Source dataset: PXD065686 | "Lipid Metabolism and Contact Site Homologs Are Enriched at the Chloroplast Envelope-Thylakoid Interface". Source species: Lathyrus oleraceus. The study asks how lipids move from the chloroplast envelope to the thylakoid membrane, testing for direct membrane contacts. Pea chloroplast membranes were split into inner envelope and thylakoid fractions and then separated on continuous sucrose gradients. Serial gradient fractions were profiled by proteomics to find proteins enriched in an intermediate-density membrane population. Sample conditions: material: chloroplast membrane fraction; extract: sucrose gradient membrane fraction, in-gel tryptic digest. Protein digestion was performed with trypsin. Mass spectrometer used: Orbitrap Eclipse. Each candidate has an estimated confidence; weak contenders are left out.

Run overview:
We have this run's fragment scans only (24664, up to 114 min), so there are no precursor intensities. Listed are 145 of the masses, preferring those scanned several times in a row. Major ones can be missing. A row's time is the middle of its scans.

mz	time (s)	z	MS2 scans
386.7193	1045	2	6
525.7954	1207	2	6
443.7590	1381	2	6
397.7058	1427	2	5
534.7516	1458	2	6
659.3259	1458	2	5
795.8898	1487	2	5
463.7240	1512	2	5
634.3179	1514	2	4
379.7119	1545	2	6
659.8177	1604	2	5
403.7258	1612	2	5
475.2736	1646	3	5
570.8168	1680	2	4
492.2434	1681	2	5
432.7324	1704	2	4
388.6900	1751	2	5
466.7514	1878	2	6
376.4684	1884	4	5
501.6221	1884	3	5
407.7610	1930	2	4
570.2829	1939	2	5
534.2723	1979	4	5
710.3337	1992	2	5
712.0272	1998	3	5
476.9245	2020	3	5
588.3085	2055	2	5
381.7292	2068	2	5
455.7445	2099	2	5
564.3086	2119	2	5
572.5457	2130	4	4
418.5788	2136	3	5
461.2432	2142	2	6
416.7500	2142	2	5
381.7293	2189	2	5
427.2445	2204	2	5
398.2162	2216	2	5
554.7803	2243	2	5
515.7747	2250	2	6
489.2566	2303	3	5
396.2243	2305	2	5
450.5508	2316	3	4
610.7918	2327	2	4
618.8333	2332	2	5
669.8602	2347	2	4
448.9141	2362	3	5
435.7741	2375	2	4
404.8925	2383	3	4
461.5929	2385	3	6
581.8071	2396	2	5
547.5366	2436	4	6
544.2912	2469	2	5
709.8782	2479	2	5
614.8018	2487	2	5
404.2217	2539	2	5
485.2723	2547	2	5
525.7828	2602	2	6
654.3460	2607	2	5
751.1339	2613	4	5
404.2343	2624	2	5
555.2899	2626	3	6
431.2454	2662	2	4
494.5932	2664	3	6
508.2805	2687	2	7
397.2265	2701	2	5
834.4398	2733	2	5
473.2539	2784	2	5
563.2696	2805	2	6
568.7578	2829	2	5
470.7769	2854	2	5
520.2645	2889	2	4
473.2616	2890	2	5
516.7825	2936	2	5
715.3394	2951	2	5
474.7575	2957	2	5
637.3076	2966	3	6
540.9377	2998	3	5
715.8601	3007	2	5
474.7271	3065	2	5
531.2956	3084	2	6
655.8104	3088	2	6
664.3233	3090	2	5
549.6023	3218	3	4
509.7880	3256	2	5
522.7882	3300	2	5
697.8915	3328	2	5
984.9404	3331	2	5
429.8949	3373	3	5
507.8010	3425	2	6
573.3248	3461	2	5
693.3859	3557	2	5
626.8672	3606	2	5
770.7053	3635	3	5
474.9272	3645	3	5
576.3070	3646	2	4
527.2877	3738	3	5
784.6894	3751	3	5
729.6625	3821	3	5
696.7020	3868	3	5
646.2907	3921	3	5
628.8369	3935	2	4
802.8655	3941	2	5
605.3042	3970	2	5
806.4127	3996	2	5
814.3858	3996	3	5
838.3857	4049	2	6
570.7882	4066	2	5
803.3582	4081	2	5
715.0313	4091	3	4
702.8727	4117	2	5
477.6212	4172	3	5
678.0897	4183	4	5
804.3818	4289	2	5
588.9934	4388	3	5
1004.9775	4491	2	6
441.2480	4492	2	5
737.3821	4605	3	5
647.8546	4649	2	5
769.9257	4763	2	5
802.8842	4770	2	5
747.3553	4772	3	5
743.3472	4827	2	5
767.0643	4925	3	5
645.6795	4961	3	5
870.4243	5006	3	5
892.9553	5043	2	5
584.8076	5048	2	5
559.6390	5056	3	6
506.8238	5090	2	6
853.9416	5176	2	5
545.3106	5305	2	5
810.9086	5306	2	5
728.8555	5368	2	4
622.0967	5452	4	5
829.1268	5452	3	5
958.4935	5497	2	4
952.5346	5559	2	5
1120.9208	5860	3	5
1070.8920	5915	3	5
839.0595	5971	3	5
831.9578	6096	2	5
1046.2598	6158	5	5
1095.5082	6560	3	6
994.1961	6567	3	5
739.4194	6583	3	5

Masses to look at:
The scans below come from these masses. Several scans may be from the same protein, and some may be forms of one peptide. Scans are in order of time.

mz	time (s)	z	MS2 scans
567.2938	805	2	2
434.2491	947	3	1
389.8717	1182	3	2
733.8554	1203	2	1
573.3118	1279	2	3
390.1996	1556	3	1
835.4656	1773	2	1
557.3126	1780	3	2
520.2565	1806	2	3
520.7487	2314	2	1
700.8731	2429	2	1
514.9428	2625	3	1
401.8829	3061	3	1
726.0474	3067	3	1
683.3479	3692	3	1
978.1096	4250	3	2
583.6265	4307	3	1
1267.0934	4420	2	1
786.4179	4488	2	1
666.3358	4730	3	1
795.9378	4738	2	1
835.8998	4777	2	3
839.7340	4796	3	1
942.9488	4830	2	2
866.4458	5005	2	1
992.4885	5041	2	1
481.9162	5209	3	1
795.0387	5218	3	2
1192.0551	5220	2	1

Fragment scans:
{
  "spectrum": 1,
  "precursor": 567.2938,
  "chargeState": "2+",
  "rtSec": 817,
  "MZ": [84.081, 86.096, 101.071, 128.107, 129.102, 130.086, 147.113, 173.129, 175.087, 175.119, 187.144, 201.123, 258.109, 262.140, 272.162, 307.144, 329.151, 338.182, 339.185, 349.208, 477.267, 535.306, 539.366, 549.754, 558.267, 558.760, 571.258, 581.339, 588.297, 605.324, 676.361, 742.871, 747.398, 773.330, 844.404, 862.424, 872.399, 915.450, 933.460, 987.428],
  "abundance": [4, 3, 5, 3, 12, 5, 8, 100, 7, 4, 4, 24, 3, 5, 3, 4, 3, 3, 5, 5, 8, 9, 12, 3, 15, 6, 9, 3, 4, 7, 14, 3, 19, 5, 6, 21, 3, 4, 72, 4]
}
Fragment annotation: y1 at 147.113 | y3 at 349.208 | y4 at 477.267 | y5 at 605.324 | y6 at 676.361 | y7 at 747.398 | y8 at 862.424 | y9 at 933.460 | b2 at 201.123 | b3 at 272.162 | y1-H2O at 129.102 | y1-NH3 at 130.086 | y5-NH3 at 588.297 | y9-H2O at 915.450 | a2 at 173.129 | internal ADA at 258.109 | imm(K-NH3) at 84.081 | imm(Q) at 101.071
ID: TVADAAQQTTK
How sure: 99%
Protein: Rhodanese domain-containing protein (KIW84_041506, A0A9D5ARN7)

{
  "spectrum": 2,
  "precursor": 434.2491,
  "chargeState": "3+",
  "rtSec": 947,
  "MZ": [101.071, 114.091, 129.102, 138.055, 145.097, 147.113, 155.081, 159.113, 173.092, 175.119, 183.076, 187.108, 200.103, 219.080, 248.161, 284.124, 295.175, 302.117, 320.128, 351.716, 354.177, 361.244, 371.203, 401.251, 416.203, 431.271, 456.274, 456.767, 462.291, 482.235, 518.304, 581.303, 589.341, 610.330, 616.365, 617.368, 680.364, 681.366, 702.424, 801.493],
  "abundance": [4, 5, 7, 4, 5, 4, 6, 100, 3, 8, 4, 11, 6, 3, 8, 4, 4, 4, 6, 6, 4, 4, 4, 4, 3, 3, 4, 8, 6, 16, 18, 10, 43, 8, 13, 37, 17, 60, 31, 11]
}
Fragment annotation: y1 at 175.119 | y3 at 431.271 | y4 at 518.304 | y5 at 589.341 | y5^2+ at 295.175 | y6 at 702.424 | y6^2+ at 351.716 | y7 at 801.493 | y7^2+ at 401.251 | b2 at 200.103 | y8-H2O^2+ at 456.274 | y8-NH3^2+ at 456.767 | b2-NH3 at 183.076 | b3-NH3 at 284.124 | b4-H2O at 354.177 | b5-H2O at 482.235 | b6-H2O at 581.303 | a1 at 101.071
ID: QATAQVLASQKR
How sure: 99%
Protein: Membrane-associated protein VIPP1, chloroplastic (VIPP1, Q03943)

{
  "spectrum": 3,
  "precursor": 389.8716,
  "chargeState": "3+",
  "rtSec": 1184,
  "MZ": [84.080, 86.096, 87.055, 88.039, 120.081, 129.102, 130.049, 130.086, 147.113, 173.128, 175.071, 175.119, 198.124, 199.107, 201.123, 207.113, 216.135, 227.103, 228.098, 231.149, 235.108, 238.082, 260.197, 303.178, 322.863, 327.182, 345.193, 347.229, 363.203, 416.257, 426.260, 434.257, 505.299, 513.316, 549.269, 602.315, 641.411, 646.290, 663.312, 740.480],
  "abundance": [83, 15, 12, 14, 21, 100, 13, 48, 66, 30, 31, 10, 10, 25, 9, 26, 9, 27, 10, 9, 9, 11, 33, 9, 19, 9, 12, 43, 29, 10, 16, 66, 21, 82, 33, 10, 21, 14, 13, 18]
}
Fragment annotation: y1 at 147.113 | y2 at 260.197 | y3 at 347.229 | y4 at 434.257 | y5 at 505.299 | b2 at 216.135 | b3 at 363.203 | b5 at 549.269 | b6 at 663.312 | y1-H2O at 129.102 | y1-NH3 at 130.086 | y6-NH3 at 602.315 | b2-H2O at 198.124 | b2-NH3 at 199.107 | b3-H2O at 345.193 | b6-NH3 at 646.290 | internal SL-CO at 173.128 | internal SS at 175.071 | internal SL at 201.123 | internal SF-CO at 207.113 | internal SF at 235.108 | imm(K-NH3) at 84.080 | imm(L/I) at 86.096 | imm(N) at 87.055 | imm(D) at 88.039 | imm(F) at 120.081
ID: KSFADNASSLK
How sure: 99%
Protein: Membrane-associated protein VIPP1, chloroplastic (VIPP1, Q03943)

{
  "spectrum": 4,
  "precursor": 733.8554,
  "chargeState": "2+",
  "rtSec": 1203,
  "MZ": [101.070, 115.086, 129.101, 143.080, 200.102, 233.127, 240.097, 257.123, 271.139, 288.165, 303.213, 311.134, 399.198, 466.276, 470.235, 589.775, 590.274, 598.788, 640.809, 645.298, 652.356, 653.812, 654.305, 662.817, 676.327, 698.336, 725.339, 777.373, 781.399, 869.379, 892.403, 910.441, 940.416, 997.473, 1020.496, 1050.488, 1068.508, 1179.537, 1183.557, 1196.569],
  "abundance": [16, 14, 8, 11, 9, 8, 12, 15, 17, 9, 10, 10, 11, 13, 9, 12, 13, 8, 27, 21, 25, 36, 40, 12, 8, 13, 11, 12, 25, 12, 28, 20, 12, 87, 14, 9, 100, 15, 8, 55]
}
Fragment annotation: y2 at 303.213 | y3 at 466.276 | y4 at 652.356 | y5 at 781.399 | y6 at 910.441 | y7 at 997.473 | y8 at 1068.508 | y9 at 1196.569 | y9^2+ at 598.788 | y10^2+ at 662.817 | y11^2+ at 698.336 | b2 at 143.080 | b3 at 271.139 | b4 at 399.198 | b5 at 470.235 | y1-H2O at 129.101 | y9-NH3 at 1179.537 | y9-NH3^2+ at 590.274 | y10-H2O^2+ at 653.812 | y10-NH3^2+ at 654.305 | a2 at 115.086 | precursor-NH3^2+ at 725.339 | internal AQ at 200.102 | internal QQ at 257.123 | imm(Q) at 101.070
ID: AAQQASEEWYRK
How sure: 99%
Protein: Membrane-associated protein VIPP1, chloroplastic (VIPP1, Q03943)

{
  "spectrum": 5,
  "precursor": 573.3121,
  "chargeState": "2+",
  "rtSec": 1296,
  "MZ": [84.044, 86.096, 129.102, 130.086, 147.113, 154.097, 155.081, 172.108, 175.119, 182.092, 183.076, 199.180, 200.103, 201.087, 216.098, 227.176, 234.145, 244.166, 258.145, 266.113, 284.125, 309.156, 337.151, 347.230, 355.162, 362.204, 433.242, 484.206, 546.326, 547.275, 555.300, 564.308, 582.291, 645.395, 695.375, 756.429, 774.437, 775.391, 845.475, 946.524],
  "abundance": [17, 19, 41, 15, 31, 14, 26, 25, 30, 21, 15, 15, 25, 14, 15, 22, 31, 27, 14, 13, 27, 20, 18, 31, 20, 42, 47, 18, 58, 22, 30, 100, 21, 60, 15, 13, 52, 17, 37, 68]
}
Fragment annotation: y1 at 147.113 | y3 at 362.204 | y4 at 433.242 | y5 at 546.326 | y6 at 645.395 | y7 at 774.437 | y8 at 845.475 | y9 at 946.524 | b2 at 200.103 | y1-H2O at 129.102 | y1-NH3 at 130.086 | y2-NH3 at 258.145 | y7-H2O at 756.429 | b2-H2O at 182.092 | b2-NH3 at 183.076 | b3-NH3 at 284.125 | b4-NH3 at 355.162 | b5-NH3 at 484.206 | b6-H2O at 582.291 | b7-H2O at 695.375 | a2 at 172.108 | precursor-H2O^2+ at 564.308 | internal AQ[Deamidated] at 201.087 | internal SQ at 216.098 | imm(Q-NH3) at 84.044 | imm(L/I) at 86.096
ID: QATAQ[Deamidated]VLASQK
How sure: 99%
Protein: Membrane-associated protein VIPP1, chloroplastic (VIPP1, Q03943)

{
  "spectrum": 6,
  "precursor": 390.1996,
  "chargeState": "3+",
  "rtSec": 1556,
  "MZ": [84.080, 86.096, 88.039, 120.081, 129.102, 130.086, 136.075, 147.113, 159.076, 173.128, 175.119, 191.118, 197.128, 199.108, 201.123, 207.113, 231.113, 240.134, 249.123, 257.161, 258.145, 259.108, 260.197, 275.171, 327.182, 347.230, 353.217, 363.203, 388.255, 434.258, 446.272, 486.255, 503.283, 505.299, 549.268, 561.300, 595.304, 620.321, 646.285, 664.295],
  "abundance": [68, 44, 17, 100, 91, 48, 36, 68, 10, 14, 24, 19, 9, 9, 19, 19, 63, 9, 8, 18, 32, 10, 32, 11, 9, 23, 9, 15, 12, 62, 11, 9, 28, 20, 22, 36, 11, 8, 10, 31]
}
Relative to scan 3, the neutral mass is about 0.98 Da heavier. The peaks in common include scan 3's b3, b5, y1, y2, y3, y4 and y5. Moved by the same mass: that scan's b6 to 664.295.
Fragment annotation: y1 at 147.113 | y2 at 260.197 | y3 at 347.230 | y4 at 434.258 | y5 at 505.299 | y6 at 620.321 | b3 at 363.203 | b5 at 549.268 | b6 at 664.295 | y1-H2O at 129.102 | y1-NH3 at 130.086 | b2-NH3 at 199.108 | b6-H2O at 646.285 | internal AS at 159.076 | internal SL-CO at 173.128 | internal SL at 201.123 | imm(K-NH3) at 84.080 | imm(L/I) at 86.096 | imm(D) at 88.039 | imm(F) at 120.081
ID: KSFADN[Deamidated]ASSLK
How sure: 99%
Protein: Membrane-associated protein VIPP1, chloroplastic (VIPP1, Q03943)

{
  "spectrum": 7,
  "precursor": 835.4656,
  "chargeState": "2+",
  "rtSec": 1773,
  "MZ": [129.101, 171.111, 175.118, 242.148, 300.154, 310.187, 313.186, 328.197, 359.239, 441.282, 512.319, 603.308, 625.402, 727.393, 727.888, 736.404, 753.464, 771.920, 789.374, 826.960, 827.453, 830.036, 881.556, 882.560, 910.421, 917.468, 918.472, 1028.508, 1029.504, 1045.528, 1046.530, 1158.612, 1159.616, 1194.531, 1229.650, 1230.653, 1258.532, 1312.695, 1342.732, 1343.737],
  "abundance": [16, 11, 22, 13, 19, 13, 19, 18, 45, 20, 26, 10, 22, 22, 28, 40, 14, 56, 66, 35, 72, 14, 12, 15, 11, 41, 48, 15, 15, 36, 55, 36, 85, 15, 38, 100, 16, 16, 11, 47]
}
Fragment annotation: y1 at 175.118 | y3 at 359.239 | y5 at 603.308 | y7 at 789.374 | y8 at 917.468 | y9 at 1045.528 | y10 at 1158.612 | y11 at 1229.650 | y12 at 1342.732 | b3 at 328.197 | b4 at 441.282 | b5 at 512.319 | b6 at 625.402 | b7 at 753.464 | b8 at 881.556 | y9-NH3 at 1028.508 | y13-NH3^2+ at 727.393 | b3-H2O at 310.187 | internal QL at 242.148 | internal DLA at 300.154 | internal AQL at 313.186 | y8 isotope at 918.472 | y9-NH3 isotope at 1029.504
ID: KAQLALQKGEEDLAR
How sure: 99%
Protein: Membrane-associated protein VIPP1, chloroplastic (VIPP1, Q03943)

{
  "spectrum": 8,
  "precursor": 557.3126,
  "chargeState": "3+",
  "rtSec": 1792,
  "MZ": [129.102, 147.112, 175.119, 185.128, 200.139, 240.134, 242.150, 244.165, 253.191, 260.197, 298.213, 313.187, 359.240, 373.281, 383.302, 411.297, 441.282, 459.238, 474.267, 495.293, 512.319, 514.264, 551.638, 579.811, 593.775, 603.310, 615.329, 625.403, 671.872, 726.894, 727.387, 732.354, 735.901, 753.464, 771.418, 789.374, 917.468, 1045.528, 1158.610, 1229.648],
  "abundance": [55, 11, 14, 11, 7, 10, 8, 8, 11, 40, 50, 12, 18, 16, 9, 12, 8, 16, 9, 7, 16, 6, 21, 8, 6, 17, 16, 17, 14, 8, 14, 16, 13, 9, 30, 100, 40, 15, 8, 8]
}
The same neutral mass as scan 7, at another charge and at about the same time. Recurring here: scan 7's y1, y3, y5, y7, y8, y9, y10 and y11.
Fragment annotation: y1 at 175.119 | y3 at 359.240 | y4 at 474.267 | y5 at 603.310 | y6 at 732.354 | y7 at 789.374 | y8 at 917.468 | y8^2+ at 459.238 | y9 at 1045.528 | y10 at 1158.610 | y10^2+ at 579.811 | y11 at 1229.648 | y11^2+ at 615.329 | y12^2+ at 671.872 | y13^2+ at 735.901 | y14^2+ at 771.418 | b2 at 200.139 | b4 at 441.282 | b5 at 512.319 | b6 at 625.403 | b7 at 753.464 | y9-H2O^2+ at 514.264 | y13-H2O^2+ at 726.894 | y13-NH3^2+ at 727.387 | b5-NH3 at 495.293 | precursor-NH3^3+ at 551.638 | internal LA at 185.128 | internal QL at 242.150 | internal LAL at 298.213 | internal AQL at 313.187
ID: KAQLALQKGEEDLAR
How sure: 99%
Protein: Membrane-associated protein VIPP1, chloroplastic (VIPP1, Q03943)

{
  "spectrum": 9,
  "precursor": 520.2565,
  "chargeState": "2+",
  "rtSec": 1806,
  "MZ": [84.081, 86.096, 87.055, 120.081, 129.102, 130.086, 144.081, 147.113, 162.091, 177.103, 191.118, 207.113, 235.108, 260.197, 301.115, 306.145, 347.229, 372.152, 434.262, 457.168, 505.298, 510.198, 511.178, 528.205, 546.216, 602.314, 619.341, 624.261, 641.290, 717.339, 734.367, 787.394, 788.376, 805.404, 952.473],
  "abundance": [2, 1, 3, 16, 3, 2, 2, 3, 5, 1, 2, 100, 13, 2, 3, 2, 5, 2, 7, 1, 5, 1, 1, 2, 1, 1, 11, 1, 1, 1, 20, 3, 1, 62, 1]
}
Against scan 3, the neutral mass is about 128.09 Da lighter. The peaks in common include scan 3's y1, y2, y3, y4 and y5. Shifted by that mass: scan 3's b3 to 235.108 (b2 here).
Fragment annotation: y1 at 147.113 | y2 at 260.197 | y3 at 347.229 | y4 at 434.262 | y5 at 505.298 | y6 at 619.341 | y7 at 734.367 | y8 at 805.404 | y9 at 952.473 | b2 at 235.108 | b3 at 306.145 | y1-H2O at 129.102 | y1-NH3 at 130.086 | y6-NH3 at 602.314 | y7-NH3 at 717.339 | y8-H2O at 787.394 | y8-NH3 at 788.376 | a2 at 207.113 | internal ADN at 301.115 | internal ADNA at 372.152 | imm(K-NH3) at 84.081 | imm(L/I) at 86.096 | imm(N) at 87.055 | imm(F) at 120.081
ID: SFADNASSLK
How sure: 99%
Protein: Membrane-associated protein VIPP1, chloroplastic (VIPP1, Q03943)

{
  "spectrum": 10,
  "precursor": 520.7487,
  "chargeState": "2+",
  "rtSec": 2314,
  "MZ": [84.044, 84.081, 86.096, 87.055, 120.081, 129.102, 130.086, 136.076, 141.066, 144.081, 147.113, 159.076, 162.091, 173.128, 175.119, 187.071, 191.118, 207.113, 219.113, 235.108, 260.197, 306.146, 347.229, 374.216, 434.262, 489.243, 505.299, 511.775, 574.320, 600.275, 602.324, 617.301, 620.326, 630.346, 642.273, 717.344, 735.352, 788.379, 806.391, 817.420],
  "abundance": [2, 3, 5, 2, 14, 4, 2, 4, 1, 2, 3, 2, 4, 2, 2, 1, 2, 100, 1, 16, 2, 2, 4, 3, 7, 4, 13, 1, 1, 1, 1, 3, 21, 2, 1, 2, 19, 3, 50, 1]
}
Relative to scan 9, the neutral mass is about 0.98 Da heavier. Shared peaks include that scan's b2, b3, y1, y2, y3, y4 and y5. Moved by the same mass: that scan's y6 to 620.326, y7 to 735.352, y8 to 806.391.
Fragment annotation: y1 at 147.113 | y2 at 260.197 | y3 at 347.229 | y4 at 434.262 | y5 at 505.299 | y6 at 620.326 | y7 at 735.352 | y8 at 806.391 | b2 at 235.108 | b3 at 306.146 | y1-H2O at 129.102 | y1-NH3 at 130.086 | y7-H2O at 717.344 | y8-H2O at 788.379 | a2 at 207.113 | internal AS-H2O at 141.066 | internal AS at 159.076 | internal AD at 187.071 | internal FA-CO at 191.118 | internal FA at 219.113 | imm(K-NH3) at 84.081 | imm(L/I) at 86.096 | imm(F) at 120.081
ID: SFADN[Deamidated]ASSLK
How sure: 99%
Protein: Membrane-associated protein VIPP1, chloroplastic (VIPP1, Q03943)

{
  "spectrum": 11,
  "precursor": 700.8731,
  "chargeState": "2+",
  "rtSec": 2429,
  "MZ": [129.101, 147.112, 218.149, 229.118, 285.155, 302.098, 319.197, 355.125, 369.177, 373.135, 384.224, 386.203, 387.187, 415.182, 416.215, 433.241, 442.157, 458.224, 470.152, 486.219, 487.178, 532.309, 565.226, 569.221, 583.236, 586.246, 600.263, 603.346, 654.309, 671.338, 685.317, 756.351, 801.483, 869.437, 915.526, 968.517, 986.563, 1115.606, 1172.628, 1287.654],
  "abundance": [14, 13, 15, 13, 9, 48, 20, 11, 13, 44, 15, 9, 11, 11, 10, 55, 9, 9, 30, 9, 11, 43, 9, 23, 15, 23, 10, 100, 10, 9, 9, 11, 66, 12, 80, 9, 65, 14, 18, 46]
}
Fragment annotation: y1 at 147.112 | y2 at 218.149 | y3 at 319.197 | y4 at 433.241 | y5 at 532.309 | y6 at 603.346 | y8 at 801.483 | y9 at 915.526 | y10 at 986.563 | y11 at 1115.606 | y12 at 1172.628 | y13 at 1287.654 | b2 at 229.118 | b4 at 415.182 | b5 at 486.219 | b6 at 600.263 | b9 at 869.437 | y1-H2O at 129.101 | y4-NH3 at 416.215 | b6-NH3 at 583.236 | a4 at 387.187 | a5 at 458.224 | internal ANV at 285.155 | internal N[Deamidated]GE at 302.098 | internal N[Deamidated]GEA at 373.135 | internal ANVV at 384.224 | internal AVNT at 386.203
ID: IN[Deamidated]GEANVVAVNTAK
How sure: 99%
Protein: NAD(P)-binding domain-containing protein (KIW84_024032, A0A9D4YFR8)

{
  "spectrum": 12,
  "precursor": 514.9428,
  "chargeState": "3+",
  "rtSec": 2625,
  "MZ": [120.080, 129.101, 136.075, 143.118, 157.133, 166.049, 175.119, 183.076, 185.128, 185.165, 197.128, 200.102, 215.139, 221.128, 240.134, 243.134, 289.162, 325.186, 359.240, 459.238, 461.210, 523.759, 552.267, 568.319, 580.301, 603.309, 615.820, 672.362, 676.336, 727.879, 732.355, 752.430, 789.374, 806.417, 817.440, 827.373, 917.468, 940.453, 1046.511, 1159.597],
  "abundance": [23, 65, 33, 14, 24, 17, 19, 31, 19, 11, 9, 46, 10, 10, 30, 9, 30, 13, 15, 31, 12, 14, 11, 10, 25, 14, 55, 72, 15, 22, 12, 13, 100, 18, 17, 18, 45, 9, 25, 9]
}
Relative to scan 8, this peptide measures about 127.11 Da lighter. The peaks in common include scan 8's y1, y3, y5, y6, y7, y8 and y8^2+. Shifted by that mass, divided by the ion's charge: scan 8's y13^2+ to 672.362 (y12^2+ here).
Fragment annotation: y1 at 175.119 | y3 at 359.240 | y5 at 603.309 | y6 at 732.355 | y7 at 789.374 | y8 at 917.468 | y8^2+ at 459.238 | y9 at 1046.511 | y9^2+ at 523.759 | y10 at 1159.597 | y10^2+ at 580.301 | y11^2+ at 615.820 | y12^2+ at 672.362 | b2 at 200.102 | y13-NH3^2+ at 727.879 | b2-NH3 at 183.076 | b13-NH3^2+ at 676.336 | internal LA-CO at 157.133 | internal LA at 185.128 | internal LQ[Deamidated]-CO at 215.139 | internal LQ[Deamidated] at 243.134
ID: AQLALQ[Deamidated]KGEEDLAR
How sure: 99%
Protein: Membrane-associated protein VIPP1, chloroplastic (VIPP1, Q03943)

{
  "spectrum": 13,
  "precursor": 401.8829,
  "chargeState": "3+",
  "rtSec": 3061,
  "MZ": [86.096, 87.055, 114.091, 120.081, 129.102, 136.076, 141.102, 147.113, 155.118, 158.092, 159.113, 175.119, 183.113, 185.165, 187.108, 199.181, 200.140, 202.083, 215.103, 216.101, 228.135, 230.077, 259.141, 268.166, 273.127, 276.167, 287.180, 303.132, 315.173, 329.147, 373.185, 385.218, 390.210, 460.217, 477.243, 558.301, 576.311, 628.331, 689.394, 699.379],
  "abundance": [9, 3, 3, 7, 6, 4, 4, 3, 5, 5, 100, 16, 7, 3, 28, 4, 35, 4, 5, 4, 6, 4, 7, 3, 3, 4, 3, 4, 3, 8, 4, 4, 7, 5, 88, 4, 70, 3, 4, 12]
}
Fragment annotation: y1 at 175.119 | y2 at 276.167 | y3 at 390.210 | y4 at 477.243 | y5 at 576.311 | y6 at 689.394 | b2 at 187.108 | b6 at 628.331 | y1-NH3 at 158.092 | y2-NH3 at 259.141 | y3-NH3 at 373.185 | y4-NH3 at 460.217 | y5-H2O at 558.301 | b3-H2O at 268.166 | a2 at 159.113 | internal NL-CO at 200.140 | internal SN at 202.083 | internal VD at 215.103 | internal NL at 228.135 | internal DN at 230.077 | internal SNT at 303.132 | internal VDN at 329.147 | imm(L/I) at 86.096 | imm(N) at 87.055
ID: SVVDNLVSNTR
How sure: 99%
Protein: Membrane-associated protein VIPP1, chloroplastic (VIPP1, Q03943)

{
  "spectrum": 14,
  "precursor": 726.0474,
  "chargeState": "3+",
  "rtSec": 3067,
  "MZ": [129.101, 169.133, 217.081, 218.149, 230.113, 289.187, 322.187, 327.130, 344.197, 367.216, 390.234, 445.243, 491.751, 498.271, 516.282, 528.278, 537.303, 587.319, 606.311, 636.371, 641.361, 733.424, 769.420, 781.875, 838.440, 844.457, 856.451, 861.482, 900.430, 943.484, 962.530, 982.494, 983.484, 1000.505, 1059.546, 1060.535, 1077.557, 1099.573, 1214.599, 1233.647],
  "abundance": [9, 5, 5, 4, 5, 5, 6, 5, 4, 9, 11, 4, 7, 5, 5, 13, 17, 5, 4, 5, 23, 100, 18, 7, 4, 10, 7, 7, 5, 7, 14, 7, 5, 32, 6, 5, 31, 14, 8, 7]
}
Fragment annotation: y2 at 218.149 | y3 at 289.187 | y4 at 390.234 | y5 at 537.303 | y6 at 636.371 | y7 at 733.424 | y7^2+ at 367.216 | y8 at 861.482 | y9 at 962.530 | y10 at 1077.557 | y12 at 1233.647 | b5 at 528.278 | b6 at 641.361 | b7 at 769.420 | b8 at 856.451 | b9 at 943.484 | b10 at 1000.505 | b11 at 1099.573 | b12 at 1214.599 | y1-H2O at 129.101 | y8-NH3 at 844.457 | y10-H2O at 1059.546 | y10-NH3 at 1060.535 | b8-H2O at 838.440 | b10-H2O at 982.494 | b10-NH3 at 983.484 | b10-H2O^2+ at 491.751 | internal DT at 217.081 | internal TQ at 230.113 | internal PVF at 344.197 | internal PVFT at 445.243 | internal PVFTA at 516.282 | internal PVFTAA at 587.319
ID: KAQEALQSSGVDTQPVFTAAK
How sure: 99%
Protein: Rhodanese domain-containing protein (KIW84_041506, A0A9D5ARN7)

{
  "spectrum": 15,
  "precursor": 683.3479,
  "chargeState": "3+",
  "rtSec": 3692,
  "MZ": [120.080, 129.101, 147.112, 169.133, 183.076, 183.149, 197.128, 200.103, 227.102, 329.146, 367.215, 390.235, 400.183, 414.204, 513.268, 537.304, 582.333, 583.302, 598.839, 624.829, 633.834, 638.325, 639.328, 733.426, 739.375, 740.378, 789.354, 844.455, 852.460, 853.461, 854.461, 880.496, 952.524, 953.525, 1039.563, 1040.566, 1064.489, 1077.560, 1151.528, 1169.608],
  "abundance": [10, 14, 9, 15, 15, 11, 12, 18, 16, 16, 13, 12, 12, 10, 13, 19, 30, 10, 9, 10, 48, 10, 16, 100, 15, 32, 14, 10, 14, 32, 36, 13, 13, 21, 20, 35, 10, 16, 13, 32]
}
Compared with scan 14, the neutral mass is about 128.10 Da lighter. The peaks in common include scan 14's y4, y5, y7, y7^2+ and y10. Moved by the same mass: scan 14's b5 to 400.183 (b4 here), b6 to 513.268 (b5 here).
Fragment annotation: y1 at 147.112 | y4 at 390.235 | y5 at 537.304 | y7 at 733.426 | y7^2+ at 367.215 | y10 at 1077.560 | b2 at 200.103 | b3 at 329.146 | b4 at 400.183 | b5 at 513.268 | y1-H2O at 129.101 | y8-NH3 at 844.455 | b2-NH3 at 183.076 | imm(F) at 120.080
ID: AQEALQSSGVDTQPVFTAAK
How sure: 90%
Protein: Rhodanese domain-containing protein (KIW84_041506, A0A9D5ARN7)

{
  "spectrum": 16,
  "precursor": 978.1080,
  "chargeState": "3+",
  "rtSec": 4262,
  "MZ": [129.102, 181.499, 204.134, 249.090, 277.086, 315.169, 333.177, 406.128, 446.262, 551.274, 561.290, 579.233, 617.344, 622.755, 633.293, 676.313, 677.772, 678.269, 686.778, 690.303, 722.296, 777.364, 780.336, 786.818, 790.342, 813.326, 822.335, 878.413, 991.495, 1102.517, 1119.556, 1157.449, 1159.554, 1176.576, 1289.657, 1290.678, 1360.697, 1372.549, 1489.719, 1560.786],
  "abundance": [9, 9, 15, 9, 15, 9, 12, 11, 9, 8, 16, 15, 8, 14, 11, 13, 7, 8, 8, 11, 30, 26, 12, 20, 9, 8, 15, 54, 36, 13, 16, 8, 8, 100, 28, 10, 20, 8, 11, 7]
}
Fragment annotation: y2 at 204.134 | y3 at 333.177 | y4 at 446.262 | y5 at 561.290 | y6 at 676.313 | y7 at 777.364 | y8 at 878.413 | y9 at 991.495 | y10 at 1119.556 | y11 at 1176.576 | y12 at 1289.657 | y13 at 1360.697 | y15 at 1560.786 | b2 at 277.086 | b3 at 406.128 | b5 at 633.293 | b9 at 1157.449 | b9^2+ at 579.233 | b11 at 1372.549 | b11^2+ at 686.778 | b12^2+ at 722.296 | b13^2+ at 786.818 | b14^2+ at 822.335 | y1-H2O at 129.102 | y3-H2O at 315.169 | y10-H2O^2+ at 551.274 | y11-NH3 at 1159.554 | b11-H2O^2+ at 677.772 | b11-NH3^2+ at 678.269 | b14-H2O^2+ at 813.326 | a2 at 249.090
ID: M[Oxidation]EEKVM[Dioxidation]TMESQAEALGQLTTDDLEGK
How sure: 50%
Close rivals: M[Oxidation]EEKVMTM[Dioxidation]ESQAEALGQLTTDDLEGK (40%)
The site of the modification is ambiguous.
Protein: Membrane-associated protein VIPP1, chloroplastic (VIPP1, Q03943)

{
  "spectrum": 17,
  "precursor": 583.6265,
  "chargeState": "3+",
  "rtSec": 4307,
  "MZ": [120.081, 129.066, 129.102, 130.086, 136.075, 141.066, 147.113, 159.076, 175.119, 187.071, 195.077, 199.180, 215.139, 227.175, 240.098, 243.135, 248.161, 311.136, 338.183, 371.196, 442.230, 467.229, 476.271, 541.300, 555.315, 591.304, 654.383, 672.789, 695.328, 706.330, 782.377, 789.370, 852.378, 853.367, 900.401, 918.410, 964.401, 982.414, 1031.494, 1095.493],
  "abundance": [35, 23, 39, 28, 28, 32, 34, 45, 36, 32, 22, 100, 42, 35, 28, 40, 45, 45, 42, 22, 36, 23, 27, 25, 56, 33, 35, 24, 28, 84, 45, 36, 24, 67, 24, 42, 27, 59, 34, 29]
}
Fragment annotation: y1 at 147.113 | y2 at 248.161 | y4 at 476.271 | y5 at 591.304 | y6 at 706.330 | y7 at 853.367 | y8 at 982.414 | y9 at 1095.493 | b2 at 227.175 | b5 at 555.315 | b6 at 654.383 | y1-H2O at 129.102 | y1-NH3 at 130.086 | y8-CH4SO at 918.410 | y8-H2O at 964.401 | y9-CH4SO at 1031.494 | a2 at 199.180 | internal LT at 215.139 | internal LE at 243.135 | internal LEQ at 371.196 | internal LEQA at 442.230
ID: ILEQAVLEM[Oxidation]N[Deamidated]DDLTK
How sure: 99%
Protein: Membrane-associated protein VIPP1, chloroplastic (VIPP1, Q03943)

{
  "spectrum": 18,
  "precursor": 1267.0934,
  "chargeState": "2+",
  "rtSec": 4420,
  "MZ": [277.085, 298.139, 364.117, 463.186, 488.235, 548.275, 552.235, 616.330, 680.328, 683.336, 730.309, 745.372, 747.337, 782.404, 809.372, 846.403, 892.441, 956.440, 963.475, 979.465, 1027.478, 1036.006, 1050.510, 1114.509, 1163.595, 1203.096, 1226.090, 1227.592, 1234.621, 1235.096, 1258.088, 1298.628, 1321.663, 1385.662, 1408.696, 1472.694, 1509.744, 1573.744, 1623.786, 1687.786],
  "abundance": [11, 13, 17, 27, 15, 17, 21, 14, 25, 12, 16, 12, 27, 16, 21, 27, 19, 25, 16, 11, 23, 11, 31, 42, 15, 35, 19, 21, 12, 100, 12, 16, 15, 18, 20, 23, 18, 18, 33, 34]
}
Fragment annotation: y4 at 552.235 | y5 at 680.328 | y6 at 809.372 | y7 at 956.440 | y8 at 1027.478 | y9 at 1114.509 | y10 at 1227.592 | y11 at 1298.628 | y12 at 1385.662 | y13 at 1472.694 | y14 at 1573.744 | y15 at 1687.786 | y18^2+ at 979.465 | y19^2+ at 1036.006 | b4 at 463.186 | b7 at 747.337 | b8 at 846.403 | y4-CH4SO at 488.235 | y5-CH4SO at 616.330 | y6-CH4SO at 745.372 | y7-CH4SO at 892.441 | y8-CH4SO at 963.475 | y9-CH4SO at 1050.510 | y10-CH4SO at 1163.595 | y12-CH4SO at 1321.663 | y13-CH4SO at 1408.696 | y14-CH4SO at 1509.744 | y15-CH4SO at 1623.786 | b3-H2O at 298.139 | b7-CH4SO at 683.336 | b7-NH3 at 730.309 | b8-CH4SO at 782.404 | precursor-CH4SO^2+ at 1235.096 | precursor-H2O^2+ at 1258.088 | internal EM[Oxidation] at 277.085 | internal SEM[Oxidation] at 364.117
ID: VSEM[Oxidation]LGNVNTSSALSAFEKM[Oxidation]EEK
How sure: 99%
Protein: Membrane-associated protein VIPP1, chloroplastic (VIPP1, Q03943)

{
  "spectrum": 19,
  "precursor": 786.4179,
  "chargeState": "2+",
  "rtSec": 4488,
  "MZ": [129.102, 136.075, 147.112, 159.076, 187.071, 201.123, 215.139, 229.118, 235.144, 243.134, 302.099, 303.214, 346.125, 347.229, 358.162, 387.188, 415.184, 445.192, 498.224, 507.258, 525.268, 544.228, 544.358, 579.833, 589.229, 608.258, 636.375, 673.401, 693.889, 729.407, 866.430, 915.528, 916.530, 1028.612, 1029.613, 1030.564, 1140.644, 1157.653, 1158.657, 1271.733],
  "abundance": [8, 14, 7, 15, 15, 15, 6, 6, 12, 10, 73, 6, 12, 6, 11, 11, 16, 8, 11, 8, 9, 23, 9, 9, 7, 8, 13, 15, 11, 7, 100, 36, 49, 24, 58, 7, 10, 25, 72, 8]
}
Fragment annotation: y1 at 147.112 | y2 at 303.214 | y4 at 544.358 | y5 at 673.401 | y7 at 915.528 | y8 at 1028.612 | y9 at 1157.653 | b2 at 187.071 | b3 at 302.099 | b4 at 415.184 | b5 at 544.228 | y1-H2O at 129.102 | a2 at 159.076 | a4 at 387.188 | internal DIE at 358.162
ID: DADIEIELEQLRK
How sure: 99%
Protein: Membrane-associated protein VIPP1, chloroplastic (VIPP1, Q03943)

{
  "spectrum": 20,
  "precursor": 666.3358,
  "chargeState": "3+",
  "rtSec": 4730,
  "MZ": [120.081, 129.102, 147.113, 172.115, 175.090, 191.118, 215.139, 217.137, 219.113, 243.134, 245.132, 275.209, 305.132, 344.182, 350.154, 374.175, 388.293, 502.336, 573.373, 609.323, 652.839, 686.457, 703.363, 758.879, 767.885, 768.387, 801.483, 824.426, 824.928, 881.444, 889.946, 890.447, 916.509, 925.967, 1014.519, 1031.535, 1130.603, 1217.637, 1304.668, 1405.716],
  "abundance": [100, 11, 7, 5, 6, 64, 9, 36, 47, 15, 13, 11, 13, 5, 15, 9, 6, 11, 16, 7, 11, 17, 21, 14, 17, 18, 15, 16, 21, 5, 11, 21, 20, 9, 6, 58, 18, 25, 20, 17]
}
Fragment annotation: y1 at 147.113 | y2 at 275.209 | y3 at 388.293 | y4 at 502.336 | y5 at 573.373 | y6 at 686.457 | y7 at 801.483 | y8 at 916.509 | y9 at 1031.535 | y10 at 1130.603 | y11 at 1217.637 | y11^2+ at 609.323 | y12 at 1304.668 | y12^2+ at 652.839 | y13 at 1405.716 | y13^2+ at 703.363 | y14^2+ at 767.885 | y15^2+ at 824.426 | y16^2+ at 889.946 | b2 at 219.113 | b3 at 350.154 | y1-H2O at 129.102 | y9-NH3 at 1014.519 | y14-H2O^2+ at 758.879 | a2 at 191.118 | internal LE-CO at 215.139 | internal ML-CO at 217.137 | internal LE at 243.134 | internal ML at 245.132 | internal LET at 344.182 | internal MLE at 374.175 | imm(F) at 120.081 | y14^2+ isotope at 768.387 | y15^2+ isotope at 824.928 | y16^2+ isotope at 890.447
ID: FAMLETSSVDDDLANLKK
How sure: 99%
Protein: Membrane-associated protein VIPP1, chloroplastic (VIPP1, Q03943)

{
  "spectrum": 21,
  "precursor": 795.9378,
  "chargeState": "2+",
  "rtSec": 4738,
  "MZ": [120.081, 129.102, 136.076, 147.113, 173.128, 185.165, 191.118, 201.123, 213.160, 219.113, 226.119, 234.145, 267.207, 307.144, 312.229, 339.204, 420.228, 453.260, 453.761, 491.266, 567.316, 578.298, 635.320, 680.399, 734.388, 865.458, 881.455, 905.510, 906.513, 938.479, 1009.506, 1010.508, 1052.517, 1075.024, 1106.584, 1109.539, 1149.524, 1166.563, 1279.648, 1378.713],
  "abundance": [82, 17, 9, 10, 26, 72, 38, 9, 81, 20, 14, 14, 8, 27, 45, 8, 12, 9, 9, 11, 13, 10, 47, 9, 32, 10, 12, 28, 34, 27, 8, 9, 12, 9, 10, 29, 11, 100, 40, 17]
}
Fragment annotation: y1 at 147.113 | y2 at 307.144 | y3 at 420.228 | y4 at 491.266 | y5 at 578.298 | y6 at 635.320 | y7 at 734.388 | y8 at 881.455 | y9 at 938.479 | y10 at 1052.517 | y11 at 1109.539 | y12 at 1166.563 | y13 at 1279.648 | y14 at 1378.713 | b2 at 213.160 | b3 at 312.229 | y1-H2O at 129.102 | a2 at 185.165 | imm(F) at 120.081
ID: IVVLGGNGFVGSAIC[Carbamidomethyl]K
How sure: 99%
Protein: NAD(P)-binding domain-containing protein (KIW84_024032, A0A9D4YFR8)

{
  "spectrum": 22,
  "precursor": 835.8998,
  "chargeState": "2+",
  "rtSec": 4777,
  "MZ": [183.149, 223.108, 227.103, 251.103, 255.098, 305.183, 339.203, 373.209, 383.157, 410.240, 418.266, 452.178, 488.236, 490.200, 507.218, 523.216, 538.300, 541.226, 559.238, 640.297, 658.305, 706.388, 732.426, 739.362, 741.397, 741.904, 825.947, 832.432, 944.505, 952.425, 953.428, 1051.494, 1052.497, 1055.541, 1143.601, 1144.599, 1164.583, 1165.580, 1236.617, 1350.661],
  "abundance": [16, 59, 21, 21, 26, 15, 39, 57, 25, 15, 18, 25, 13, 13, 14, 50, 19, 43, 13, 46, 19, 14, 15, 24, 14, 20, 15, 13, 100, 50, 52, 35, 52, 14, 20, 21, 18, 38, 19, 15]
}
Fragment annotation: y3 at 373.209 | y4 at 488.236 | y8 at 952.425 | y9 at 1051.494 | y10 at 1164.583 | b2 at 251.103 | b5 at 507.218 | b5-NH3 at 490.200 | a2 at 223.108 | y8 isotope at 953.428
ID: SYANALVSTFEDPEK
How sure: 90%
Protein: Membrane-associated protein VIPP1, chloroplastic (VIPP1, Q03943)

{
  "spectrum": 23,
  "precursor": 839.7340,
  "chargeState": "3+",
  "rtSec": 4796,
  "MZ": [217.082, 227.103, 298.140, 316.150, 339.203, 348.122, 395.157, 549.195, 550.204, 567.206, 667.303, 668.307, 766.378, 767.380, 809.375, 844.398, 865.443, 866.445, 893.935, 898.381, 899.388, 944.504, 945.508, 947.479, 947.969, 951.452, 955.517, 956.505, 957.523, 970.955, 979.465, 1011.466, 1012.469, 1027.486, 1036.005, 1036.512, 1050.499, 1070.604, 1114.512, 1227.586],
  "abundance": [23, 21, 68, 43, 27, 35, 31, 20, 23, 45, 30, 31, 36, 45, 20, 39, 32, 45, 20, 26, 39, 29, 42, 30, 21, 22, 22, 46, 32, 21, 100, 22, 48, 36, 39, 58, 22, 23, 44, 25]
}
Relative to scan 18, this peptide measures about 15.99 Da lighter. Shared peaks include that scan's y6, y8, y9, y10, y18^2+ and y19^2+.
Fragment annotation: y6 at 809.375 | y8 at 1027.486 | y9 at 1114.512 | y10 at 1227.586 | y15^2+ at 844.398 | y16^2+ at 893.935 | y18^2+ at 979.465 | y19^2+ at 1036.005 | b3 at 316.150 | y18-NH3^2+ at 970.955 | b3-H2O at 298.140 | internal SEM at 348.122 | y19^2+ isotope at 1036.512
ID: VSEMLGNVNTSSALSAFEKM[Oxidation]EEK
How sure: 90%
Protein: Membrane-associated protein VIPP1, chloroplastic (VIPP1, Q03943)

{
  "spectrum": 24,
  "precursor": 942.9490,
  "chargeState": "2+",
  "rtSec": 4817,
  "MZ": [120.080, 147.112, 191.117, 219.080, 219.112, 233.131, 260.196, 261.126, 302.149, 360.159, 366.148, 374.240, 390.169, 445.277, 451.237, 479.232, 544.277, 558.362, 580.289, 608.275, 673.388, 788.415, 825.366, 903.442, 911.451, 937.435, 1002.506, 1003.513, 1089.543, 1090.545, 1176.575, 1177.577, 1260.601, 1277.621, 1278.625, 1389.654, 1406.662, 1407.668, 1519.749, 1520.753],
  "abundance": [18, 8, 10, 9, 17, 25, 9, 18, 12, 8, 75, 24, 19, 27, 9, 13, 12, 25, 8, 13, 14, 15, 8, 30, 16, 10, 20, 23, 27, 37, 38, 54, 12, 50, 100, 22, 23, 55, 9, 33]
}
Fragment annotation: y1 at 147.112 | y2 at 260.196 | y3 at 374.240 | y4 at 445.277 | y5 at 558.362 | y6 at 673.388 | y7 at 788.415 | y8 at 903.442 | y9 at 1002.506 | y10 at 1089.543 | y11 at 1176.575 | y12 at 1277.621 | y13 at 1406.662 | y14 at 1519.749 | b2 at 219.112 | b3 at 366.148 | b4 at 479.232 | b5 at 608.275 | y12-NH3 at 1260.601 | b3-CH4SO at 302.149 | b5-CH4SO at 544.277 | a2 at 191.117 | a4 at 451.237 | internal AM[Oxidation] at 219.080 | internal M[Oxidation]L-CO at 233.131 | internal M[Oxidation]L at 261.126 | internal M[Oxidation]LE at 390.169 | imm(F) at 120.080 | y9 isotope at 1003.513 | y11 isotope at 1177.577
ID: FAM[Oxidation]LETSSVDDDLANLK
How sure: 99%
Protein: Membrane-associated protein VIPP1, chloroplastic (VIPP1, Q03943)

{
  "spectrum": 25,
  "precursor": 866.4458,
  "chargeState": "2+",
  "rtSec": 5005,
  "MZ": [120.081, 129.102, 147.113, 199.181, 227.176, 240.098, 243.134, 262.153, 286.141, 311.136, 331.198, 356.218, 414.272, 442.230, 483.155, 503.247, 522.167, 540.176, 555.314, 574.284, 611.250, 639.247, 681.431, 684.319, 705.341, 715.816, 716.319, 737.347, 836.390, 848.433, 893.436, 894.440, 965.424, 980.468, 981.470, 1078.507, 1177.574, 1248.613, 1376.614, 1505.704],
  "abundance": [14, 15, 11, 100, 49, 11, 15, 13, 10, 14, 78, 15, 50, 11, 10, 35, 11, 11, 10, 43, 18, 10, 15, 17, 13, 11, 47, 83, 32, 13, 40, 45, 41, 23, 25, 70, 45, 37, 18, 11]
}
Against scan 17, the neutral mass is about 16.98 Da lighter. Shared peaks include scan 17's b2, b5 and y1. Moved by the same mass: scan 17's y8 to 965.424, y9 to 1078.507.
Fragment annotation: y1 at 147.113 | y6 at 705.341 | y8 at 965.424 | y9 at 1078.507 | y10 at 1177.574 | y11 at 1248.613 | y13 at 1505.704 | b2 at 227.176 | b3 at 356.218 | b5 at 555.314 | y1-H2O at 129.102 | a2 at 199.181 | internal LEQA at 442.230
ID: ILEQAVLEMNDDLTK
How sure: 99%
Protein: Membrane-associated protein VIPP1, chloroplastic (VIPP1, Q03943)

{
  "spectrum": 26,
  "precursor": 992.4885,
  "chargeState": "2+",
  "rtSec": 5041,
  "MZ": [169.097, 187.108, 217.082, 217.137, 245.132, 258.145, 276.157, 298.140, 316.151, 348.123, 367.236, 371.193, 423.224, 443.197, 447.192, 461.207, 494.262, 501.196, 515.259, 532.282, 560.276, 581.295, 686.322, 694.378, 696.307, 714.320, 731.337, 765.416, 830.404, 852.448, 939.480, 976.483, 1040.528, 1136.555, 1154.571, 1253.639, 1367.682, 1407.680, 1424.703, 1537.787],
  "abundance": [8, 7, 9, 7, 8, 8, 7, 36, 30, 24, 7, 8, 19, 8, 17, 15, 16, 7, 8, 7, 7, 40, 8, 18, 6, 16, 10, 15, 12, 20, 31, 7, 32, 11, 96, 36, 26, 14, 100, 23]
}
Relative to scan 23, the neutral mass is about 533.22 Da lighter. The peaks in common include that scan's b3. Moved by the same mass: that scan's y6 to 276.157 (y2 here), y8 to 494.262 (y4 here), y9 to 581.295 (y5 here), y10 to 694.378 (y6 here).
Fragment annotation: y2 at 276.157 | y3 at 423.224 | y4 at 494.262 | y5 at 581.295 | y6 at 694.378 | y7 at 765.416 | y8 at 852.448 | y9 at 939.480 | y10 at 1040.528 | y11 at 1154.571 | y12 at 1253.639 | y13 at 1367.682 | y14 at 1424.703 | y15 at 1537.787 | b2 at 187.108 | b3 at 316.151 | b4 at 447.192 | b5 at 560.276 | b7 at 731.337 | b8 at 830.404 | y2-H2O at 258.145 | y11-H2O at 1136.555 | y14-NH3 at 1407.680 | b2-H2O at 169.097 | b3-H2O at 298.140 | b7-NH3 at 714.320 | a5 at 532.282 | internal SE at 217.082 | internal ML-CO at 217.137 | internal ML at 245.132 | internal SEM at 348.123 | internal SEML at 461.207
ID: VSEMLGNVNTSSALSAFEK
How sure: 99%
Protein: Membrane-associated protein VIPP1, chloroplastic (VIPP1, Q03943)

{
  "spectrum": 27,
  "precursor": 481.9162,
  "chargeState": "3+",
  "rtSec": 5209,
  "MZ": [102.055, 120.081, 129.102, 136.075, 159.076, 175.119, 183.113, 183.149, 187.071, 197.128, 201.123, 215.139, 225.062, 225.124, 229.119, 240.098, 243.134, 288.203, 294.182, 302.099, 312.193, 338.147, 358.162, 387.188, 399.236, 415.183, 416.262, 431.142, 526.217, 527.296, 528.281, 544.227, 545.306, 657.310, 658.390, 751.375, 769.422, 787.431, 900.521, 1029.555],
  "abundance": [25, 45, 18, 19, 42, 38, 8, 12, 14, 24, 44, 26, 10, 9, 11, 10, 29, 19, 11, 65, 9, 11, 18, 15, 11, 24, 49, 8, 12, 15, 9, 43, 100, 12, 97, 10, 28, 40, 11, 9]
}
Relative to scan 19, this peptide measures about 128.09 Da lighter. Recurring here: scan 19's b2, b3, b4 and b5. Moved by the same mass: that scan's y2 to 175.119 (y1 here), y4 to 416.262 (y3 here), y5 to 545.306 (y4 here), y7 to 787.431 (y6 here), y8 to 900.521 (y7 here).
Fragment annotation: y1 at 175.119 | y2 at 288.203 | y3 at 416.262 | y4 at 545.306 | y5 at 658.390 | y6 at 787.431 | y7 at 900.521 | y8 at 1029.555 | b2 at 187.071 | b3 at 302.099 | b4 at 415.183 | b5 at 544.227 | b6 at 657.310 | y3-NH3 at 399.236 | y4-H2O at 527.296 | y4-NH3 at 528.281 | y6-H2O at 769.422 | b5-H2O at 526.217 | a2 at 159.076 | a4 at 387.188 | internal DI-CO at 201.123 | internal IE-CO at 215.139 | internal IE-H2O at 225.124 | internal DI at 229.119 | internal IE at 243.134 | internal DIE at 358.162 | imm(E) at 102.055
ID: DADIEIELEQLR
How sure: 99%
Protein: Membrane-associated protein VIPP1, chloroplastic (VIPP1, Q03943)

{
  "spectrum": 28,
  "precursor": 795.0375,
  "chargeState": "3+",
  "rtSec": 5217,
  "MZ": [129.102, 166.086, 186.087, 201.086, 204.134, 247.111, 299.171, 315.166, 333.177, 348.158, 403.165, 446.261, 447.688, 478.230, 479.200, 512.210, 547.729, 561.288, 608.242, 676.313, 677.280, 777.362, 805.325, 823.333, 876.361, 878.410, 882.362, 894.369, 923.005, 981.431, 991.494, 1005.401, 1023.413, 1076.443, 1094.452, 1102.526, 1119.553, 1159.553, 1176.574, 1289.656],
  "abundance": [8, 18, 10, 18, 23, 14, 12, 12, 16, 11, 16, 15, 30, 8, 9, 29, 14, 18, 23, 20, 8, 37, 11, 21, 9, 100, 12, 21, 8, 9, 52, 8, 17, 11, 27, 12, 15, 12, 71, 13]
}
Fragment annotation: y2 at 204.134 | y3 at 333.177 | y4 at 446.261 | y5 at 561.288 | y6 at 676.313 | y7 at 777.362 | y8 at 878.410 | y9 at 991.494 | y10 at 1119.553 | y11 at 1176.574 | y12 at 1289.656 | b2 at 247.111 | b3 at 348.158 | b4 at 479.200 | b5 at 608.242 | b7 at 823.333 | b8 at 894.369 | b9 at 1023.413 | b10 at 1094.452 | y1-H2O at 129.102 | y3-H2O at 315.166 | y10-NH3 at 1102.526 | y11-NH3 at 1159.553 | b7-H2O at 805.325 | b8-H2O at 876.361 | b9-H2O at 1005.401 | b10-H2O at 1076.443 | internal GQ at 186.087 | internal AE at 201.086 | internal LGQ at 299.171
ID: VM[Oxidation]TMESQAEALGQLTTDDLEGK
How sure: 98%
Protein: Membrane-associated protein VIPP1, chloroplastic (VIPP1, Q03943)

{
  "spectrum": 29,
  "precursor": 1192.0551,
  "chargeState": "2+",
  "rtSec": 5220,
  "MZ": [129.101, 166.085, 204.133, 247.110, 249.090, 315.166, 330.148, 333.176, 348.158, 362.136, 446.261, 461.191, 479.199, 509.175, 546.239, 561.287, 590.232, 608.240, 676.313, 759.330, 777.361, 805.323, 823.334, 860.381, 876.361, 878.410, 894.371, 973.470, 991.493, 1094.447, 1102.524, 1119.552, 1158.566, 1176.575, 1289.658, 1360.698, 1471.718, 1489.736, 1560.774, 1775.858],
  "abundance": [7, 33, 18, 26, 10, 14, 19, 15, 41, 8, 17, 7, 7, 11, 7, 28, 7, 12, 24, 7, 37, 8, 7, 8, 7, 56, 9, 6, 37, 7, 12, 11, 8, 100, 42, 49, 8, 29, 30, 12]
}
The same neutral mass as scan 28, in a different charge state and at about the same time. The peaks in common include scan 28's y5, y6, y7, y8, y9, y10, y11 and y12.
Fragment annotation: y2 at 204.133 | y3 at 333.176 | y4 at 446.261 | y5 at 561.287 | y6 at 676.313 | y7 at 777.361 | y8 at 878.410 | y9 at 991.493 | y10 at 1119.552 | y11 at 1176.575 | y12 at 1289.658 | y13 at 1360.698 | y14 at 1489.736 | y15 at 1560.774 | y17 at 1775.858 | b2 at 247.110 | b3 at 348.158 | b4 at 479.199 | b5 at 608.240 | b7 at 823.334 | b8 at 894.371 | b10 at 1094.447 | y1-H2O at 129.101 | y3-H2O at 315.166 | y10-NH3 at 1102.524 | y11-H2O at 1158.566 | y14-H2O at 1471.718 | b3-H2O at 330.148 | b4-H2O at 461.191 | b5-H2O at 590.232 | b7-CH4SO at 759.330 | b7-H2O at 805.323 | b8-H2O at 876.361 | internal M[Oxidation]T at 249.090 | internal TME at 362.136 | internal M[Oxidation]TME at 509.175
ID: VM[Oxidation]TMESQAEALGQLTTDDLEGK
How sure: 99%
Protein: Membrane-associated protein VIPP1, chloroplastic (VIPP1, Q03943)

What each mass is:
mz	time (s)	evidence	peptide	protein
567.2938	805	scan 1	TVADAAQQTTK	Rhodanese domain-containing protein (A0A9D5ARN7)
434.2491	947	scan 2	QATAQVLASQKR	VIPP1
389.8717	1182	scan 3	KSFADNASSLK	VIPP1
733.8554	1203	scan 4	AAQQASEEWYRK	VIPP1
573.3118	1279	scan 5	QATAQ[Deamidated]VLASQK	VIPP1
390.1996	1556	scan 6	KSFADN[Deamidated]ASSLK	VIPP1
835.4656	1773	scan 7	KAQLALQKGEEDLAR	VIPP1
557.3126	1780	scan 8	KAQLALQKGEEDLAR	VIPP1
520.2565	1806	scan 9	SFADNASSLK	VIPP1
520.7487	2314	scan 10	SFADN[Deamidated]ASSLK	VIPP1
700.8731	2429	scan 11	IN[Deamidated]GEANVVAVNTAK	NAD(P)-binding domain-containing protein (A0A9D4YFR8)
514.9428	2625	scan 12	AQLALQ[Deamidated]KGEEDLAR	VIPP1
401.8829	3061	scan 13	SVVDNLVSNTR	VIPP1
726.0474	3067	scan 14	KAQEALQSSGVDTQPVFTAAK	Rhodanese domain-containing protein (A0A9D5ARN7)
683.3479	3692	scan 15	AQEALQSSGVDTQPVFTAAK	Rhodanese domain-containing protein (A0A9D5ARN7)
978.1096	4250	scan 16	M[Oxidation]EEKVM[Dioxidation]TMESQAEALGQLTTDDLEGK (site uncertain)	VIPP1
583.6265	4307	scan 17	ILEQAVLEM[Oxidation]N[Deamidated]DDLTK	VIPP1
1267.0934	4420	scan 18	VSEM[Oxidation]LGNVNTSSALSAFEKM[Oxidation]EEK	VIPP1
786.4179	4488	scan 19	DADIEIELEQLRK	VIPP1
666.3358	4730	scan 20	FAMLETSSVDDDLANLKK	VIPP1
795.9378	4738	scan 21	IVVLGGNGFVGSAIC[Carbamidomethyl]K	NAD(P)-binding domain-containing protein (A0A9D4YFR8)
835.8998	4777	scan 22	SYANALVSTFEDPEK	VIPP1
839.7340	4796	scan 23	VSEMLGNVNTSSALSAFEKM[Oxidation]EEK	VIPP1
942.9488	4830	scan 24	FAM[Oxidation]LETSSVDDDLANLK	VIPP1
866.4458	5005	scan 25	ILEQAVLEMNDDLTK	VIPP1
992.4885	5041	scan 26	VSEMLGNVNTSSALSAFEK	VIPP1
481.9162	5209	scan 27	DADIEIELEQLR	VIPP1
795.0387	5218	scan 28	VM[Oxidation]TMESQAEALGQLTTDDLEGK	VIPP1
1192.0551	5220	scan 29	VM[Oxidation]TMESQAEALGQLTTDDLEGK	VIPP1

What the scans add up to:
- Scans 1, 14 and 15: 3 peptides of Rhodanese domain-containing protein (KIW84_041506, A0A9D5ARN7). These scans cover residues 133-164 of its 389 residues.
- Scans 2, 3, 4, 5, 6, 7, 8, 9, 10, 12, 13, 16, 17, 18, 19, 20, 22, 23, 24, 25, 26, 27, 28 and 29: 18 peptides of Membrane-associated protein VIPP1, chloroplastic (VIPP1, Q03943). These scans cover residues 73-102, 105-116, 123-148, 155-165, 173-183, 212-274 and 306-318 of its 323 residues.
- Scans 11 and 21: 2 peptides of NAD(P)-binding domain-containing protein (KIW84_024032, A0A9D4YFR8). These scans cover residues 69-84 and 150-163 of its 300 residues.